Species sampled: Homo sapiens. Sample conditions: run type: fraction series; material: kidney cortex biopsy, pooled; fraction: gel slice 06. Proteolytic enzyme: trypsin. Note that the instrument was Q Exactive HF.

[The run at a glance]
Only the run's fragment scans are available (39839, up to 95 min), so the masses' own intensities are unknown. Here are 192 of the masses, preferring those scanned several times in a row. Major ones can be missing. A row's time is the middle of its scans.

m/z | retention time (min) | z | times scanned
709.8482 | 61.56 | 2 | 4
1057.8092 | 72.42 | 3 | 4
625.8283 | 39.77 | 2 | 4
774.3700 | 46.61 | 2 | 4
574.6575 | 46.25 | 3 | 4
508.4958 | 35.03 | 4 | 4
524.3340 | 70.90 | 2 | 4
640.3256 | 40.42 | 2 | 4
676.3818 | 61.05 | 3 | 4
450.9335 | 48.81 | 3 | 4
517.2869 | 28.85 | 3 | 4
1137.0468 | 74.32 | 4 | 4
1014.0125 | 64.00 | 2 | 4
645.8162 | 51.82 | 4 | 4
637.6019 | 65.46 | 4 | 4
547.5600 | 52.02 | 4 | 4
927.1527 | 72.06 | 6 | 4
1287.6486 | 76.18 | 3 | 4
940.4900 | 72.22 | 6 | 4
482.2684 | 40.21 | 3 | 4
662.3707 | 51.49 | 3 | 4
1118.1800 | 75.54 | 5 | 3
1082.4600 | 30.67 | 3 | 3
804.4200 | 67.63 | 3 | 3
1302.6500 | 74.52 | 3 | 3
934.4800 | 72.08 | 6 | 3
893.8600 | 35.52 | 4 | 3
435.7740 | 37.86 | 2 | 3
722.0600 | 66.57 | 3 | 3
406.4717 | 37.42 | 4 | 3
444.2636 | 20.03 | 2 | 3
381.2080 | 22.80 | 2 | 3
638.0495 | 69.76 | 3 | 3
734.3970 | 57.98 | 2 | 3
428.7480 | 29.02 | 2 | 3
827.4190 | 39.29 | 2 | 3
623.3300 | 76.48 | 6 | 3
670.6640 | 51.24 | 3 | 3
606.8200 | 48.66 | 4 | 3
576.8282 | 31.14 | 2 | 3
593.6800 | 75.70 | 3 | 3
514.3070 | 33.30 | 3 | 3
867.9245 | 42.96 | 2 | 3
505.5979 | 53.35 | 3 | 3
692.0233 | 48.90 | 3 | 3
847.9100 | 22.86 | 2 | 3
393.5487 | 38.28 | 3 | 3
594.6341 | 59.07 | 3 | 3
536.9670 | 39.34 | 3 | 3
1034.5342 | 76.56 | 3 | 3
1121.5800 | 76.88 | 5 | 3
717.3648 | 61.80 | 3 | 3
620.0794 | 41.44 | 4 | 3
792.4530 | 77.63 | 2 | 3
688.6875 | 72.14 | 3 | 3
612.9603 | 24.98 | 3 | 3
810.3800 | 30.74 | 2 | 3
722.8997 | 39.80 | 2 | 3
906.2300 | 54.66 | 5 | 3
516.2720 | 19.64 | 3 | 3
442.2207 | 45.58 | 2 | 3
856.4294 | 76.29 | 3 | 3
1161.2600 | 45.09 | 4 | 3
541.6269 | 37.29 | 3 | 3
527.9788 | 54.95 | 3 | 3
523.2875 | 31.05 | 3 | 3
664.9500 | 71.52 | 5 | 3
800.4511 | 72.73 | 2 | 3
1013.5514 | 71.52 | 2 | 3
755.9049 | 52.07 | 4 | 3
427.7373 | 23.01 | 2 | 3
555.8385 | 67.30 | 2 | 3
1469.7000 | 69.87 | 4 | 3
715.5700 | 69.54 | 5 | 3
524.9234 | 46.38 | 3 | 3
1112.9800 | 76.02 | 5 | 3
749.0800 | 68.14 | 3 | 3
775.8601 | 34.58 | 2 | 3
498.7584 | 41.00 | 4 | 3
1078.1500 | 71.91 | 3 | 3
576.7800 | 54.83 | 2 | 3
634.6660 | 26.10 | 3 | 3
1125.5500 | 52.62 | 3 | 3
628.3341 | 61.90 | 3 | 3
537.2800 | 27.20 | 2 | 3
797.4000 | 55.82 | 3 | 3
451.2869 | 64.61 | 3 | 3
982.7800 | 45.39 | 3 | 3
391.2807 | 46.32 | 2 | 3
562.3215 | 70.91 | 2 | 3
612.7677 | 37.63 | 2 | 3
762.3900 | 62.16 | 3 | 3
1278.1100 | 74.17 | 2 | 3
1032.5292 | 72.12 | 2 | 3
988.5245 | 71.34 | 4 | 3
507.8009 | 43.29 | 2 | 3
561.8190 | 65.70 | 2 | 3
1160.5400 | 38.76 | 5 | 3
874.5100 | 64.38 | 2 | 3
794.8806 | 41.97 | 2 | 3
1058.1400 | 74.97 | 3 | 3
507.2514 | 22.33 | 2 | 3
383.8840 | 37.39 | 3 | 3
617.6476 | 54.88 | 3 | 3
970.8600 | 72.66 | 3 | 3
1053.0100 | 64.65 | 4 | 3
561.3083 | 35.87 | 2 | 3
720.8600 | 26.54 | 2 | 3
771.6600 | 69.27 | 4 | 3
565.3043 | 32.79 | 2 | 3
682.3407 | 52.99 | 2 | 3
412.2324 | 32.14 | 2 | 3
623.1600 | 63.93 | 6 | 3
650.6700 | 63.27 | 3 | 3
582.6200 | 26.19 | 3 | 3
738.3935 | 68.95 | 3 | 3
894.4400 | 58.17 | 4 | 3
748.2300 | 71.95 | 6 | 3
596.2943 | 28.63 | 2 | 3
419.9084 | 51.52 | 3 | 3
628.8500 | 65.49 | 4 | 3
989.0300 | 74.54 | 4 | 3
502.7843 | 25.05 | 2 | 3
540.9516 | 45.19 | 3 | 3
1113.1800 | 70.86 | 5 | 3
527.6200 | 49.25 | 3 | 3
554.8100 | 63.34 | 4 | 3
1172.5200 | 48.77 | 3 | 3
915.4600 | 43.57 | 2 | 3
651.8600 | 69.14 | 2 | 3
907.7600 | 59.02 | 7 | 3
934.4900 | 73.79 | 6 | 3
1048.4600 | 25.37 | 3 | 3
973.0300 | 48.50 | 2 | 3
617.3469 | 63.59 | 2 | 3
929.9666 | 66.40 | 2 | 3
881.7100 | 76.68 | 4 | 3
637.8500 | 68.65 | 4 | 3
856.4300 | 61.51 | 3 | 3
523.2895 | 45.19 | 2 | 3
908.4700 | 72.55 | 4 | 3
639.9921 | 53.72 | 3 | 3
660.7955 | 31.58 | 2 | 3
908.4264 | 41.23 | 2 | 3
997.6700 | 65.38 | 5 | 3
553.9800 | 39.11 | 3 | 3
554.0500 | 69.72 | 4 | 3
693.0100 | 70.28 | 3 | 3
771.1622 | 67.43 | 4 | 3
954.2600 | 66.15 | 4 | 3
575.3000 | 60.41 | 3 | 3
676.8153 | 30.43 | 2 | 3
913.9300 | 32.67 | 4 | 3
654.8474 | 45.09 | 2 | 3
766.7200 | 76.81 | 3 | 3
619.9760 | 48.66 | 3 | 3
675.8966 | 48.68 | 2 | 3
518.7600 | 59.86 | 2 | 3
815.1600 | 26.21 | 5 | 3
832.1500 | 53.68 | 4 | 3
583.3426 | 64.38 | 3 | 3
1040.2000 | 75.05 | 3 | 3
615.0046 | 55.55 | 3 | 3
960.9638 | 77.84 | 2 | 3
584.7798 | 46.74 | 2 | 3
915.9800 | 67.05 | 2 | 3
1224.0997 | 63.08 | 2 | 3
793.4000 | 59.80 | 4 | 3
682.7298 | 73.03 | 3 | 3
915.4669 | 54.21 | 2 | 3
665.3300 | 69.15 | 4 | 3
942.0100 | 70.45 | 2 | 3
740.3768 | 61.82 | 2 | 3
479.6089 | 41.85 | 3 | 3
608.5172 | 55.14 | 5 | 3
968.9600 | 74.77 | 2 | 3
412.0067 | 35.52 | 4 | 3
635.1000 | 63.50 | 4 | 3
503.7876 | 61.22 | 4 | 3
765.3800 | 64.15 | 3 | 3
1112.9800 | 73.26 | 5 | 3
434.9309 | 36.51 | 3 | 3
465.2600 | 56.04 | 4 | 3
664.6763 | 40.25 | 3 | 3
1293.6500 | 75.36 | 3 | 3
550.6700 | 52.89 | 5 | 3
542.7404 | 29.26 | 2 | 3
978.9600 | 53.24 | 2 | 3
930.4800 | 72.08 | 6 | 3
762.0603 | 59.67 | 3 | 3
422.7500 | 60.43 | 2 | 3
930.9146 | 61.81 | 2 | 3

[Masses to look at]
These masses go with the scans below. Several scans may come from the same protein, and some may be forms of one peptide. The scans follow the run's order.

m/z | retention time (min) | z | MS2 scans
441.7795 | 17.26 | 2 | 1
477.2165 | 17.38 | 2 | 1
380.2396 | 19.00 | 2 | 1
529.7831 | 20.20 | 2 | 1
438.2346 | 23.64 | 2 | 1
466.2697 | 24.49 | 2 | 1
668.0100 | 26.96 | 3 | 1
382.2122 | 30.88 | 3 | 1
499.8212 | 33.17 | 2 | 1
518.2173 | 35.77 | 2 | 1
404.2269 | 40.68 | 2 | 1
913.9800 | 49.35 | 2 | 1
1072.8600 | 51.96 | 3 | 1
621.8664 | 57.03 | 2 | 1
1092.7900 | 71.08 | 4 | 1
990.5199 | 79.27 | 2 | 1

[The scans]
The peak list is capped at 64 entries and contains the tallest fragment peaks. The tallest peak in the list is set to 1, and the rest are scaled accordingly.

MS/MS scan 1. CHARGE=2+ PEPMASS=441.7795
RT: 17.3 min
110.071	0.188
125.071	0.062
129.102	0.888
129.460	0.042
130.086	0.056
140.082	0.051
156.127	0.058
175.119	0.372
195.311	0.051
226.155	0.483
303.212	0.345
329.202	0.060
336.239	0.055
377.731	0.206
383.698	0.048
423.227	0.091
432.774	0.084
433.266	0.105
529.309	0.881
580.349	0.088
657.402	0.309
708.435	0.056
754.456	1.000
Candidate: KPKPEKR [0.99]
Source protein: Valine--tRNA ligase (VARS1, P26640)
Peaks accounted for: 754.46: y6, 529.31: y4, 226.16: b2, 175.12: y1, 303.21: y2, 657.40: y5, 377.73: y6++, 433.27: precursor-NH3++, 580.35: b5, 432.77: precursor-H2O++, 329.20: y5++, 708.44: b6, 336.24: b3-H2O

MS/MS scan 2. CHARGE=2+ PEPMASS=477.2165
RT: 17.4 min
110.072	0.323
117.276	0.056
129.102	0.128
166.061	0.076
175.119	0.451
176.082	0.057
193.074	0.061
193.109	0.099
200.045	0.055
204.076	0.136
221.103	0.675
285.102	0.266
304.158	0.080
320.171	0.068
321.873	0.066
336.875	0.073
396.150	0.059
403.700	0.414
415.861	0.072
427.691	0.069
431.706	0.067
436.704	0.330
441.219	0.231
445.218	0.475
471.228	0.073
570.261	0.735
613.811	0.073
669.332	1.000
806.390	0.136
Candidate: M(ox)HVEHER [0.99]
Source protein: Scaffold attachment factor B1 (SAFB, Q15424)
Peaks accounted for: 669.33: y5, 570.26: y4, 221.10: b2-CH4SO, 445.22: precursor-CH4SO++, 175.12: y1, 403.70: y6++, 110.07: imm(H), 285.10: b2, 441.22: y3, 806.39: y6, 304.16: y2, 320.17: b3-CH4SO, 396.15: internal-EHE

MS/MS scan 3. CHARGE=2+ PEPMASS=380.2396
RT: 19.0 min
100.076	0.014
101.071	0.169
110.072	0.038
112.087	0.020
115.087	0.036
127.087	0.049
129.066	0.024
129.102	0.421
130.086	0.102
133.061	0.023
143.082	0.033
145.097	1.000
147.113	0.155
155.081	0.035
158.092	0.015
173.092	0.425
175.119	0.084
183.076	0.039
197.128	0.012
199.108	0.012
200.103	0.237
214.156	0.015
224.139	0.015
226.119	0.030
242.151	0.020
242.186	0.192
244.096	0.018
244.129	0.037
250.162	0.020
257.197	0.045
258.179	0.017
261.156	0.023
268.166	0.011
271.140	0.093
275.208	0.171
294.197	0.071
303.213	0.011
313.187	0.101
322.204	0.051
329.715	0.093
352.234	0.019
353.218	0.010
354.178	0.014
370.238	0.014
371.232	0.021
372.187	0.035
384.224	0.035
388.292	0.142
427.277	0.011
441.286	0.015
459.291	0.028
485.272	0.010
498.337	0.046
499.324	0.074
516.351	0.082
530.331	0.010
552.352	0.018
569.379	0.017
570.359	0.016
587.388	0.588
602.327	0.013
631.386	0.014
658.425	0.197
Candidate: TAAQLKK [0.99]
Source protein: Valine--tRNA ligase (VARS1, P26640)
Peaks accounted for: 145.10: a2, 587.39: y5, 173.09: b2, 129.10: y1-H2O, 200.10: internal-AQ, 658.43: y6, 242.19: internal-LK, 275.21: y2, 101.07: imm(Q), 147.11: y1, 388.29: y3, 130.09: y1-NH3, 313.19: internal-AQL, 271.14: internal-AAQ, 329.72: y6++, 516.35: y4, 499.32: y4-NH3, 294.20: y5++, 498.34: y4-H2O, 257.20: y2-H2O, 244.13: b3, 115.09: internal-AA-CO, 155.08: b2-H2O, 372.19: b4, 384.22: internal-AAQL, 143.08: internal-AA, 226.12: b3-H2O, 371.23: precursor-H2O++, 242.15: internal-QL, 258.18: y2-NH3, 570.36: y5-NH3, 214.16: internal-QL-CO, 354.18: b4-H2O, 485.27: b5

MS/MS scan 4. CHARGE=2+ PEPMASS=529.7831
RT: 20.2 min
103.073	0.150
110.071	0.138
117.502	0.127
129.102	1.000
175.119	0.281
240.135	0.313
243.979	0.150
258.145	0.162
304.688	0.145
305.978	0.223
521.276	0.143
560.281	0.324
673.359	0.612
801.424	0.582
Candidate: KEQQLQER [0.90]; else EKQLAAENR [0.10]
Source protein: Early endosome antigen 1 (EEA1, Q15075)
Peaks accounted for (top candidate): 673.36: y5, 801.42: y6, 240.14: b2-H2O, 175.12: y1, 258.15: b2, 521.28: precursor-NH3++

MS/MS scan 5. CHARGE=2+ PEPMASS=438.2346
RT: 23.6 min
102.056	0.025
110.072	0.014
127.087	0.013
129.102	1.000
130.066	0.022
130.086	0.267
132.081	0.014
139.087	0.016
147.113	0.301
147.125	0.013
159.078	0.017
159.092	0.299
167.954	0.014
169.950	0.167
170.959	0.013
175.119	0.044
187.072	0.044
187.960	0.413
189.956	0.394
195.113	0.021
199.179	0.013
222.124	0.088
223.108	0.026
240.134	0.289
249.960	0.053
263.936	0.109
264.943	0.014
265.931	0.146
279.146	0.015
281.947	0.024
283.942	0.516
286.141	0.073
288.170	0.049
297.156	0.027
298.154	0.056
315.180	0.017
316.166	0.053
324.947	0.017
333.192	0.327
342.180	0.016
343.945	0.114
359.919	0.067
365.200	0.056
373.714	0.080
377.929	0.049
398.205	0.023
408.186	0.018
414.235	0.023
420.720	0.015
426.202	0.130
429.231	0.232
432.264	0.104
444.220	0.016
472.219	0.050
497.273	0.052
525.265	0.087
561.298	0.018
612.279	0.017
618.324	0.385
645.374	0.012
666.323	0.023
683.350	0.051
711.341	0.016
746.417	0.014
Candidate: EKGEVWK [0.99]
Source protein: Low-density lipoprotein receptor-related protein 2 (LRP2, P98164)
Peaks accounted for: 129.10: y1-H2O, 618.32: y5, 333.19: y2, 147.11: y1, 159.09: imm(W), 240.13: b2-H2O, 130.09: y1-NH3, 429.23: precursor-H2O++, 426.20: b4-H2O, 432.26: y3, 525.27: b5-H2O, 373.71: y6++, 286.14: internal-GEV, 365.20: y6-NH3++, 316.17: y2-NH3, 472.22: internal-GEVW, 187.07: internal-GE, 297.16: b3-H2O, 102.06: a1, 414.24: internal-KGEV, 561.30: y4, 159.08: internal-GE-CO, 315.18: y2-H2O, 711.34: b6-H2O, 746.42: y6

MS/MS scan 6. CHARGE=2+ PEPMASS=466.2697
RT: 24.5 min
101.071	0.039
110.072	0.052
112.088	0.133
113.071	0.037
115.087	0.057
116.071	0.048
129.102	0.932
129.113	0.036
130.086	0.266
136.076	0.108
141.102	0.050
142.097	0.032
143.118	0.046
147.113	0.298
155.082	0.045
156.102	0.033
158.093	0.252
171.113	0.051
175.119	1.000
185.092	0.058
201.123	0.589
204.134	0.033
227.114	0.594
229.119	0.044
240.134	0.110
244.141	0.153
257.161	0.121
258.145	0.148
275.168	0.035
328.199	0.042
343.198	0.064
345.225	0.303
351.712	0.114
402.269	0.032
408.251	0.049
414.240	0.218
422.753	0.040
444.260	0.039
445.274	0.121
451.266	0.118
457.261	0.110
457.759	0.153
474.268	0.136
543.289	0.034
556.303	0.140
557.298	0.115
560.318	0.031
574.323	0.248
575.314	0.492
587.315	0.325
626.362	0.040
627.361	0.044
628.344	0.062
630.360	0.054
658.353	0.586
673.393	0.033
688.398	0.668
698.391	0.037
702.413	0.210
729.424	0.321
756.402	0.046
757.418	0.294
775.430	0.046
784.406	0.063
Candidate: SRLTEAVR [0.99]
Source protein: Valine--tRNA ligase (VARS1, P26640)
Peaks accounted for: 175.12: y1, 688.40: y6, 227.11: b2-NH3, 658.35: b6, 575.31: y5, 587.32: b5, 729.42: a7, 345.23: y3, 757.42: b7, 158.09: y1-NH3, 414.24: y7-NH3++, 457.76: precursor-NH3++, 244.14: b2, 474.27: y4, 112.09: imm(R-NH3), 257.16: y2-NH3, 457.26: precursor-H2O++, 630.36: a6, 171.11: internal-AV, 143.12: internal-AV-CO, 328.20: y3-NH3, 422.75: y7++, 129.11: imm(R)

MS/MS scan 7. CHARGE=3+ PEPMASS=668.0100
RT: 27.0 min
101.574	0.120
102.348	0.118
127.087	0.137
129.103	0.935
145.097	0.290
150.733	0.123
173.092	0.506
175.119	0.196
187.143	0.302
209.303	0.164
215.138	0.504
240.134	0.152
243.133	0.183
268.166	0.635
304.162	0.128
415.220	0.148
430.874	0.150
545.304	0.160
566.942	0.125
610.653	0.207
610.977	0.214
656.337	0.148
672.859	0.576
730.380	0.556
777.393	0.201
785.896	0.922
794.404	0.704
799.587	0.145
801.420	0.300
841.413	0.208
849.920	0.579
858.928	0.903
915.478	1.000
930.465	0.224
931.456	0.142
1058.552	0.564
Candidate: ATLEQDSAKKEQQLQER [0.99]
Source protein: Early endosome antigen 1 (EEA1, Q15075)
Peaks accounted for: 915.48: y15++, 785.90: b14++, 858.93: y14++, 794.40: y13++, 268.17: b3-H2O, 672.86: y11++, 1058.55: y8, 730.38: y12++, 173.09: b2, 215.14: internal-TL, 187.14: internal-TL-CO, 801.42: y6, 145.10: a2, 930.47: y7, 841.41: b15-NH3++, 610.65: y15+++, 777.39: b14-NH3++, 175.12: y1, 243.13: internal-LE, 545.30: y4, 415.22: b4, 656.34: y5-NH3, 304.16: y2

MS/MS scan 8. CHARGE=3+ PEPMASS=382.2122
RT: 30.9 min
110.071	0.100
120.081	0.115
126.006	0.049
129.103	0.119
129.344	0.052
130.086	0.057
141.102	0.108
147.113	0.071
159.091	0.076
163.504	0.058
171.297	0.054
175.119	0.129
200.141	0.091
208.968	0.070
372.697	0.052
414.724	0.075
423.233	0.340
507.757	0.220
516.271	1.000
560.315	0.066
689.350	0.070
Candidate: LWREQGLSR [0.99]
Source protein: Valine--tRNA ligase (VARS1, P26640)
Peaks accounted for: 516.27: y8++, 423.23: y7++, 507.76: y8-NH3++, 175.12: y1, 159.09: imm(W), 414.72: y7-NH3++, 560.32: y5

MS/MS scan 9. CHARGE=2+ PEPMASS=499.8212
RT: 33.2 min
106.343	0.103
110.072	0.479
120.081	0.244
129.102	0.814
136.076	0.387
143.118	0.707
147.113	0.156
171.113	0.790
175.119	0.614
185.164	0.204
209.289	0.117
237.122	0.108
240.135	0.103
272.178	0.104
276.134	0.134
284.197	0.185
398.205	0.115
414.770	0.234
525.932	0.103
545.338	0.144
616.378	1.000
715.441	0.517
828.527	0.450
Candidate: AVLVALKER [0.99]
Source protein: Valine--tRNA ligase (VARS1, P26640)
Peaks accounted for: 616.38: y5, 171.11: b2, 143.12: a2, 175.12: y1, 715.44: y6, 828.53: y7, 414.77: y7++, 284.20: b3, 545.34: y4

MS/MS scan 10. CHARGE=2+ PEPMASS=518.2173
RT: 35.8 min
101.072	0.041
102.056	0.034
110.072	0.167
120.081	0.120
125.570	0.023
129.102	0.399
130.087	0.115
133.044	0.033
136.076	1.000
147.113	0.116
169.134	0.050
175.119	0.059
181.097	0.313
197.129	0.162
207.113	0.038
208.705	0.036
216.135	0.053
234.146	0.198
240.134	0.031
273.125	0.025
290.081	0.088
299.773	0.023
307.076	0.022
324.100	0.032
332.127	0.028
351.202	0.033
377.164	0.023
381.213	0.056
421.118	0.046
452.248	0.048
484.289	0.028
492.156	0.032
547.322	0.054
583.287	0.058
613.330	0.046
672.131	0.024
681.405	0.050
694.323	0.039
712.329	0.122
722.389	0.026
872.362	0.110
Candidate: YC(cam)EMAFSK [0.99]
Source protein: Low-density lipoprotein receptor-related protein 2 (LRP2, P98164)
Peaks accounted for: 136.08: imm(Y), 129.10: y1-H2O, 234.15: y2, 712.33: y6, 120.08: imm(F), 147.11: y1, 130.09: y1-NH3, 872.36: y7, 290.08: internal-C(cam)E, 583.29: y5, 381.21: y3, 216.14: y2-H2O, 452.25: y4, 421.12: internal-C(cam)EM, 694.32: y6-H2O, 102.06: imm(E), 133.04: imm(C(cam)), 324.10: b2, 492.16: internal-C(cam)EMA, 332.13: internal-EMA

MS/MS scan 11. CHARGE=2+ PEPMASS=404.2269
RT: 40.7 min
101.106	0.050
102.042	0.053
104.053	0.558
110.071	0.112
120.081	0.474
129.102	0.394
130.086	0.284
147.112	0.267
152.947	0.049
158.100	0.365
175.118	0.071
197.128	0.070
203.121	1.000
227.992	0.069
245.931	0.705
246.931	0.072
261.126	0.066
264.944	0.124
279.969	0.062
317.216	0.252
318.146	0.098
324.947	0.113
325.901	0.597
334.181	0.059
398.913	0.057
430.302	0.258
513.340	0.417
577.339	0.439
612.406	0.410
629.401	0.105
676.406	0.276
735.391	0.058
Candidate: MVM(ox)LGLK [0.99]
Source protein: Valine--tRNA ligase (VARS1, P26640)
Peaks accounted for: 203.12: a2, 104.05: imm(M), 577.34: y5, 513.34: y5-CH4SO, 612.41: y6-CH4SO, 129.10: y1-H2O, 130.09: y1-NH3, 676.41: y6, 147.11: y1, 430.30: y4, 317.22: y3, 318.15: internal-M(ox)LG, 261.13: internal-M(ox)L, 101.11: imm(K)

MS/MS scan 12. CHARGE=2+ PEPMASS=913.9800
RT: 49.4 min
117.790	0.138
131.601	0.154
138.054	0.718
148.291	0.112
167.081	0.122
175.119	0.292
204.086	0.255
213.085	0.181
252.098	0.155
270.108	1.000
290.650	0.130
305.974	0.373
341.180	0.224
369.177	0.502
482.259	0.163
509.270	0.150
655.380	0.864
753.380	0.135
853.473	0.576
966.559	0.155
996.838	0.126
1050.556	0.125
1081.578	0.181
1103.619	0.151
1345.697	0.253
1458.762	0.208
Candidate: DPGVITYDLPTPPGEKK [0.99]
Source protein: Valine--tRNA ligase (VARS1, P26640)
Peaks accounted for: 270.11: b3, 655.38: y6, 853.47: y8, 369.18: b4, 1345.70: y12, 341.18: a4, 1458.76: y13, 1081.58: y10, 213.09: b2, 482.26: b5, 252.10: b3-H2O, 966.56: y9, 509.27: internal-PPGEK

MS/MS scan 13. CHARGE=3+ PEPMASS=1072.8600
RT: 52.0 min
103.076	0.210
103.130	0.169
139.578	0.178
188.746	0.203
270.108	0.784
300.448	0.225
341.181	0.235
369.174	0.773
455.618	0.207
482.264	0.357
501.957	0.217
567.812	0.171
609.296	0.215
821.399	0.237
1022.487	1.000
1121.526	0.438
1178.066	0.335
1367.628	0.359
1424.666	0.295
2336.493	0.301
Candidate: DPGVITYDLPTPPGEKKDVSGPMPDSYSPR with an M+1 precursor [0.60]; else none of these [0.40]
Source protein: Valine--tRNA ligase (VARS1, P26640), if the peptide is right
Peaks accounted for: 1022.49: y19++, 270.11: b3, 369.17: b4, 1121.53: y21++, 1367.63: y25++, 482.26: b5, 1178.07: y22++, 341.18: a4, 609.30: y5

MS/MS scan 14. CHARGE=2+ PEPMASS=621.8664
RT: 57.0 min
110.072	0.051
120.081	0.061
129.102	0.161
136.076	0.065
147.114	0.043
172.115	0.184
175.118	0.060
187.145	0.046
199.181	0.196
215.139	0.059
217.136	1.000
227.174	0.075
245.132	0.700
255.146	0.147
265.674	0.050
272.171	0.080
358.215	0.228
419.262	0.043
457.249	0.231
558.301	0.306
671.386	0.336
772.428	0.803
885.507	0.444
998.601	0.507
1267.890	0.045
Candidate: MILLTLTGQPR [0.99]
Source protein: NADH-ubiquinone oxidoreductase chain 5 (MT-ND5, P03915)
Peaks accounted for: 217.14: a2, 772.43: y7, 245.13: b2, 998.60: y9, 885.51: y8, 671.39: y6, 558.30: y5, 457.25: y4, 358.22: b3, 199.18: internal-IL-CO, 255.15: y2-NH3, 272.17: y2, 227.17: internal-IL, 175.12: y1, 215.14: internal-LT, 187.15: internal-LT-CO

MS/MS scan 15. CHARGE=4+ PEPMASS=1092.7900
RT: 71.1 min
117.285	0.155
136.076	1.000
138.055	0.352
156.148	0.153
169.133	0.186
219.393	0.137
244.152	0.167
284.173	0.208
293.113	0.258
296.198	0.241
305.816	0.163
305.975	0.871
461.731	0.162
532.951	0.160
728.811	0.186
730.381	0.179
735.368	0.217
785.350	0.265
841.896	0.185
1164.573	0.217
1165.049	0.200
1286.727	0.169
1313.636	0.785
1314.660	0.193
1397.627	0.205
Candidate: GYYEQTGVGPLPVVLFN(deam)GM(ox)PFEREQLDPDELETITMHK with an M+1 precursor [0.35]; else GYYEQTGVGPLPVVLFNGM(ox)PFEREQLDPDELETITMHK with an M+2 precursor [0.15]; else none of these [0.50]
Source protein: UDP-glucose:glycoprotein glucosyltransferase 1 (UGGT1, Q9NYU2), if the peptide is right
Peaks accounted for (top candidate): 136.08: imm(Y), 1313.64: y11, 296.20: internal-PVV, 1164.57: y19++, 284.17: y2, 1397.63: y23++, 730.38: y6

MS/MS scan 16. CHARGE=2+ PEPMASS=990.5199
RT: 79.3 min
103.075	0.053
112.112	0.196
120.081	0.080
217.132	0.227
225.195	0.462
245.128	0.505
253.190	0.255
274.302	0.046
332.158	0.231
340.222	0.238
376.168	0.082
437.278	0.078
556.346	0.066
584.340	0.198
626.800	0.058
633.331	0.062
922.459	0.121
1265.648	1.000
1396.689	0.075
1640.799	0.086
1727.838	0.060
Candidate: (+26)-LLSPFMPFVTEELFQR [0.40]; else none of these [0.60]
Source protein: Valine--tRNA ligase (VARS1, P26640), if the peptide is right
Peaks accounted for: 1265.65: y10, 245.13: internal-PF, 225.20: a2, 253.19: b2, 340.22: b3, 332.16: internal-SPF, 217.13: internal-PF-CO, 584.34: b5, 112.11: a1, 922.46: y7, 1640.80: y13, 376.17: internal-PFM, 120.08: imm(F), 437.28: b4, 1396.69: y11, 556.35: a5, 633.33: y10++, 1727.84: y14

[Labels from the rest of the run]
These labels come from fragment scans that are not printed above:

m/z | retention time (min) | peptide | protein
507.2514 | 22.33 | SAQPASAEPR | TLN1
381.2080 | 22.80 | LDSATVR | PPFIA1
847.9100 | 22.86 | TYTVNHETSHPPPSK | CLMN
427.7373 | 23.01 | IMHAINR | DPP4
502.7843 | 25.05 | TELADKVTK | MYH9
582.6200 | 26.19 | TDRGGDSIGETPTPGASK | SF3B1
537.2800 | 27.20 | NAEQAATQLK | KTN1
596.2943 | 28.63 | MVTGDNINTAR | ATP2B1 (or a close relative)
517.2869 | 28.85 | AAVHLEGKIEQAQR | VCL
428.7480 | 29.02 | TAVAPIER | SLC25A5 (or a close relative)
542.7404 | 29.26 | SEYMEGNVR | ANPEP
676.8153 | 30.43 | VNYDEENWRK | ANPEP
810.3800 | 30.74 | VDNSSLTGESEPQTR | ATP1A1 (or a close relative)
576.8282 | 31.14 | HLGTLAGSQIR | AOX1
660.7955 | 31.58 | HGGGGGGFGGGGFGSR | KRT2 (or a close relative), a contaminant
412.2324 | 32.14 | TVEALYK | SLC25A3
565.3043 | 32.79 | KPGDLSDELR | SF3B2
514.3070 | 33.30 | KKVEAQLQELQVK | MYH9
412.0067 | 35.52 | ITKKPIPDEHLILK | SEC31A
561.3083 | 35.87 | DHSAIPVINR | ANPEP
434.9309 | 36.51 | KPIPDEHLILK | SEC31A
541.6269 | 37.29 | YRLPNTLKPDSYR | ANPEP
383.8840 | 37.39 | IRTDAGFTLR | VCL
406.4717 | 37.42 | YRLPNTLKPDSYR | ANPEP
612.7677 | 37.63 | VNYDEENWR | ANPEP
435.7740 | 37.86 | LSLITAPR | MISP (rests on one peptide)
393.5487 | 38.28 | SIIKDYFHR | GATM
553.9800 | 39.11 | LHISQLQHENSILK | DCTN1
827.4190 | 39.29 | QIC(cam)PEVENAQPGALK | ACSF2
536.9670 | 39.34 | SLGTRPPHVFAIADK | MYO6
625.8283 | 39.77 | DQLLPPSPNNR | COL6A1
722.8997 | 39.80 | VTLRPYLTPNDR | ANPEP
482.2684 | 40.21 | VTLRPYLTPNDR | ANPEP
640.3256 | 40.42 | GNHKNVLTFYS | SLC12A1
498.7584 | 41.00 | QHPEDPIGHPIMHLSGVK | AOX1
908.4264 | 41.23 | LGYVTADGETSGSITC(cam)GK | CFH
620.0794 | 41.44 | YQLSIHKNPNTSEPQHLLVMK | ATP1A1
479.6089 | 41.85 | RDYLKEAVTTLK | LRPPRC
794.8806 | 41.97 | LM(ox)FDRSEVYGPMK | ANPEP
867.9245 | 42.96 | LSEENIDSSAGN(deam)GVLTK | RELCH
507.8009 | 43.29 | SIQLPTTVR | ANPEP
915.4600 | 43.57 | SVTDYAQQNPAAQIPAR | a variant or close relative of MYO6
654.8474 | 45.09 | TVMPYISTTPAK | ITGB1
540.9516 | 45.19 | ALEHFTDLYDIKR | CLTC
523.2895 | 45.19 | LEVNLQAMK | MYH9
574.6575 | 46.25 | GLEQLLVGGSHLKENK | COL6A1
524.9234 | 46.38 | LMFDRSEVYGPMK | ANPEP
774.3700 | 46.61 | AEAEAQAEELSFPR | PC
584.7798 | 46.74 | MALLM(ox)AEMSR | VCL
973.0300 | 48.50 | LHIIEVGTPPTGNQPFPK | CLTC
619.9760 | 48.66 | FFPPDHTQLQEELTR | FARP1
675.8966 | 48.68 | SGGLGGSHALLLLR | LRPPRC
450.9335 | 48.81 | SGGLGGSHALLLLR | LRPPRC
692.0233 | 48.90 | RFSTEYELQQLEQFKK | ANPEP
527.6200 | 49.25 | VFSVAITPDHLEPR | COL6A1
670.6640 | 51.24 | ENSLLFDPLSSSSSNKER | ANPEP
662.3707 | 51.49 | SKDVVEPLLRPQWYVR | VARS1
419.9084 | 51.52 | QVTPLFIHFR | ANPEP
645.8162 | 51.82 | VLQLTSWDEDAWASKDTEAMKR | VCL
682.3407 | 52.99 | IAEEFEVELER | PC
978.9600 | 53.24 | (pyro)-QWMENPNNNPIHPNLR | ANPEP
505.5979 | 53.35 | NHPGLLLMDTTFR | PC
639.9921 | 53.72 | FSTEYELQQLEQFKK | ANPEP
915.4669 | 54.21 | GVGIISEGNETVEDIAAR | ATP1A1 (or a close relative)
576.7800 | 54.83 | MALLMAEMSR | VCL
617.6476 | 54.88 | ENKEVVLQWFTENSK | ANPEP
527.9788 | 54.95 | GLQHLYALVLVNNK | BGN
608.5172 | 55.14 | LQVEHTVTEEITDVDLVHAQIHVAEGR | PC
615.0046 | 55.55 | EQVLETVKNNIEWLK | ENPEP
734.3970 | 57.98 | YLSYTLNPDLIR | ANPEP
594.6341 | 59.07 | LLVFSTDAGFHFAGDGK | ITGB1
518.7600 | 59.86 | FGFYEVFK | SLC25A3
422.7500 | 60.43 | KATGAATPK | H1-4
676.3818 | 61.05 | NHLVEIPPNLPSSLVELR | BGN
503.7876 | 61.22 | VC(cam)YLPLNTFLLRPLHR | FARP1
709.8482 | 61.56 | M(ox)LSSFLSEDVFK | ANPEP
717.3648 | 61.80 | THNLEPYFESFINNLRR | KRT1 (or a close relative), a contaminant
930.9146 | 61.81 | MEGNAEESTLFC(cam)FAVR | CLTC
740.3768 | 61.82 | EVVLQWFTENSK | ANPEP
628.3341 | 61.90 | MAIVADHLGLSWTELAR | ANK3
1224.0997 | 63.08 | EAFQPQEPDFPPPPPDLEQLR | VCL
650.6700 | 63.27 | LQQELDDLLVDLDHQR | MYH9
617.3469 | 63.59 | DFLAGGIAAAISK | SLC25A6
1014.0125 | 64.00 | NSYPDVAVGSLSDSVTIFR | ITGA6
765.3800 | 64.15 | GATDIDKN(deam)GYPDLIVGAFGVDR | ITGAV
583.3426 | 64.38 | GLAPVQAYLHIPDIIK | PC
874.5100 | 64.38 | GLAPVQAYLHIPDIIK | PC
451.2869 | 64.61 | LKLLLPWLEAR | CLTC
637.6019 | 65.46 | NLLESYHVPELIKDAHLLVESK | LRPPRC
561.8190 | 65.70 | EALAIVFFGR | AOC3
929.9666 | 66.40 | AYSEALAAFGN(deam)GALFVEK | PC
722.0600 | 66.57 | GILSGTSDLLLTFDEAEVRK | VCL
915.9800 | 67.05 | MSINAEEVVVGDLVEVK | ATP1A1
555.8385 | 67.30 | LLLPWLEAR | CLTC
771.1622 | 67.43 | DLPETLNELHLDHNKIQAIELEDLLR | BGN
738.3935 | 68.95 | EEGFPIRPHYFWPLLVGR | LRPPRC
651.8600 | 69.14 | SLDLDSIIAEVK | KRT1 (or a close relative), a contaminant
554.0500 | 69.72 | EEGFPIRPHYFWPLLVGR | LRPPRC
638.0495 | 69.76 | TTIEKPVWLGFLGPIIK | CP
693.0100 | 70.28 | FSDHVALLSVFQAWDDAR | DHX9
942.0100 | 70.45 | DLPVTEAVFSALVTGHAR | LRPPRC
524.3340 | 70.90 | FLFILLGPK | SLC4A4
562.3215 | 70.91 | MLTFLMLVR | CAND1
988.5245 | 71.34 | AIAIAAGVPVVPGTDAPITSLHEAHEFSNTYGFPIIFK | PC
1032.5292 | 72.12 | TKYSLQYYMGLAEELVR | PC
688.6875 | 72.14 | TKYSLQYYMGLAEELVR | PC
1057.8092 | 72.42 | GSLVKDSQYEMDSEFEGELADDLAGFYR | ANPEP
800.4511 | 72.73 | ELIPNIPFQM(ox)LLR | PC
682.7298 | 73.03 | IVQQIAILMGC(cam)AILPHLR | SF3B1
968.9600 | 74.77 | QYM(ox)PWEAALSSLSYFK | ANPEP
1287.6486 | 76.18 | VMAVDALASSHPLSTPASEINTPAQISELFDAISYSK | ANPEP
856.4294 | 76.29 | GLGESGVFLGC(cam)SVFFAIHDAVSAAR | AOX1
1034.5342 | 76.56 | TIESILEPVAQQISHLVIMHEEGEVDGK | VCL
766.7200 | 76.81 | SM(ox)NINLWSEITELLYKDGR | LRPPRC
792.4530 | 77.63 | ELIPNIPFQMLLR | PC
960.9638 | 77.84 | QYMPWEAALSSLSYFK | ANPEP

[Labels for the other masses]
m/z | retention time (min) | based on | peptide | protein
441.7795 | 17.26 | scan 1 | KPKPEKR | VARS1
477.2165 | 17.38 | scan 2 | M(ox)HVEHER | SAFB
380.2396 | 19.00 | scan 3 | TAAQLKK | VARS1
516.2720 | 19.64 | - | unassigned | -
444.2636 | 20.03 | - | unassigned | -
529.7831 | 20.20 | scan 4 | KEQQLQER | EEA1
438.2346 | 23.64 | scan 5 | EKGEVWK | LRP2
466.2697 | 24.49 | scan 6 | SRLTEAVR | VARS1
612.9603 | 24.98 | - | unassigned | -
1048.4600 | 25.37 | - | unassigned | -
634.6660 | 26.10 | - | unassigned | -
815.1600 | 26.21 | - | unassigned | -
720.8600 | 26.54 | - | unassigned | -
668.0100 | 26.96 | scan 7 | ATLEQDSAKKEQQLQER | EEA1
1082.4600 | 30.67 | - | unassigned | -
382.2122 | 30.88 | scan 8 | LWREQGLSR | VARS1
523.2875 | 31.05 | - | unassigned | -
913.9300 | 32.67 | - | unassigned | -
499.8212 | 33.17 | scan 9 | AVLVALKER | VARS1
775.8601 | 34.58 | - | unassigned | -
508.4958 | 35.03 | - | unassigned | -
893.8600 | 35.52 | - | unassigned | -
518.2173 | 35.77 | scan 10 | YC(cam)EMAFSK | LRP2
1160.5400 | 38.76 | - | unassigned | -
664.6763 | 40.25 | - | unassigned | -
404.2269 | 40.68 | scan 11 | MVM(ox)LGLK | VARS1
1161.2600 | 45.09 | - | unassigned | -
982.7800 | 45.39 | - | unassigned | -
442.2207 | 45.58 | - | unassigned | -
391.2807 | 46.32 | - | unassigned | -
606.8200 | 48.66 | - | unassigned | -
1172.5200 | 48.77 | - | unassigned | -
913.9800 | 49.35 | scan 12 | DPGVITYDLPTPPGEKK | VARS1
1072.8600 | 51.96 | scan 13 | DPGVITYDLPTPPGEKKDVSGPMPDSYSPR with an M+1 precursor (uncertain) | VARS1, if the peptide is right
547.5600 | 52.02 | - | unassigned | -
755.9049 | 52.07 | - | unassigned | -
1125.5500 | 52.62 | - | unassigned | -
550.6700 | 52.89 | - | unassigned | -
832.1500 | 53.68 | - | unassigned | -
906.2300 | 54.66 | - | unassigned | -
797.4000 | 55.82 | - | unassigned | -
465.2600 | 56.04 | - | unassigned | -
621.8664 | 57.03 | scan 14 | MILLTLTGQPR | MT-ND5
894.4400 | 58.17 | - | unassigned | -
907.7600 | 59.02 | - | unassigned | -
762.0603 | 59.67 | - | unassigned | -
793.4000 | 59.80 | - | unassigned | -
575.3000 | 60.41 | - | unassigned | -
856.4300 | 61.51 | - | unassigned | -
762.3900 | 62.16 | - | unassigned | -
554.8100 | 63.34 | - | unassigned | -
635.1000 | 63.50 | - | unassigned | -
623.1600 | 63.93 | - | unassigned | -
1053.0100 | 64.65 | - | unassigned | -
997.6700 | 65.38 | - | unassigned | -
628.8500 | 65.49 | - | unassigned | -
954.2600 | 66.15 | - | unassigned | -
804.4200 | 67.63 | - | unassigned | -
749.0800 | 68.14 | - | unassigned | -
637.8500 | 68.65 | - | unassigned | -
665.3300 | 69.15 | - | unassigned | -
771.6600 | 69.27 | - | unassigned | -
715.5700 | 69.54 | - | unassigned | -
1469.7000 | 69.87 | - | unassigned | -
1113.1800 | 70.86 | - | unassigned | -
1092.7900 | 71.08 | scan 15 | GYYEQTGVGPLPVVLFN(deam)GM(ox)PFEREQLDPDELETITMHK with an M+1 precursor (only a guess) | UGGT1, if the peptide is right
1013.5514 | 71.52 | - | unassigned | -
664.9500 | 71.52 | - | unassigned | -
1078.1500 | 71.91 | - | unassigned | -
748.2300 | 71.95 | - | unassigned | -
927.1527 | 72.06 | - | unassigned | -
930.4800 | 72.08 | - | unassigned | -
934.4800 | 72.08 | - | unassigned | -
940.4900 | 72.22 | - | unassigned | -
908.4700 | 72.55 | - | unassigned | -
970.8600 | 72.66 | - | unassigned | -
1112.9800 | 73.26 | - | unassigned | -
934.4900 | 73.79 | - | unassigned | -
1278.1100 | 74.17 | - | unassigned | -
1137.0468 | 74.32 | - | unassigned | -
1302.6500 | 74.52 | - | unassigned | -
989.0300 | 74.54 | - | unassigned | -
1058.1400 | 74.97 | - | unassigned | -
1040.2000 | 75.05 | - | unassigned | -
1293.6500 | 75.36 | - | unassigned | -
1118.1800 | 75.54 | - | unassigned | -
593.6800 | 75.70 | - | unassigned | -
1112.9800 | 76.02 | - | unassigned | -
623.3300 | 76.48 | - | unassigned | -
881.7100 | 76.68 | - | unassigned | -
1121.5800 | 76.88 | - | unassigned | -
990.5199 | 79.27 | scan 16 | (+26)-LLSPFMPFVTEELFQR (only a guess) | VARS1, if the peptide is right

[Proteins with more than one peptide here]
- Scans 1, 3, 6, 8, 9, 11 and 12: 7 peptides of Valine--tRNA ligase (VARS1, P26640). These scans cover residues 230-236, 264-270, 274-290, 396-404, 639-647, 833-839 and 989-996 of its 1264 residues. Scans 13 and 16 may belong here too.
- Scans 4 and 7: 2 peptides of Early endosome antigen 1 (EEA1, Q15075). These scans cover residues 1085-1101 of its 1411 residues.
- Scans 5 and 10: 2 peptides of Low-density lipoprotein receptor-related protein 2 (LRP2, P98164). These scans cover residues 4290-4296 and 4409-4416 of its 4655 residues.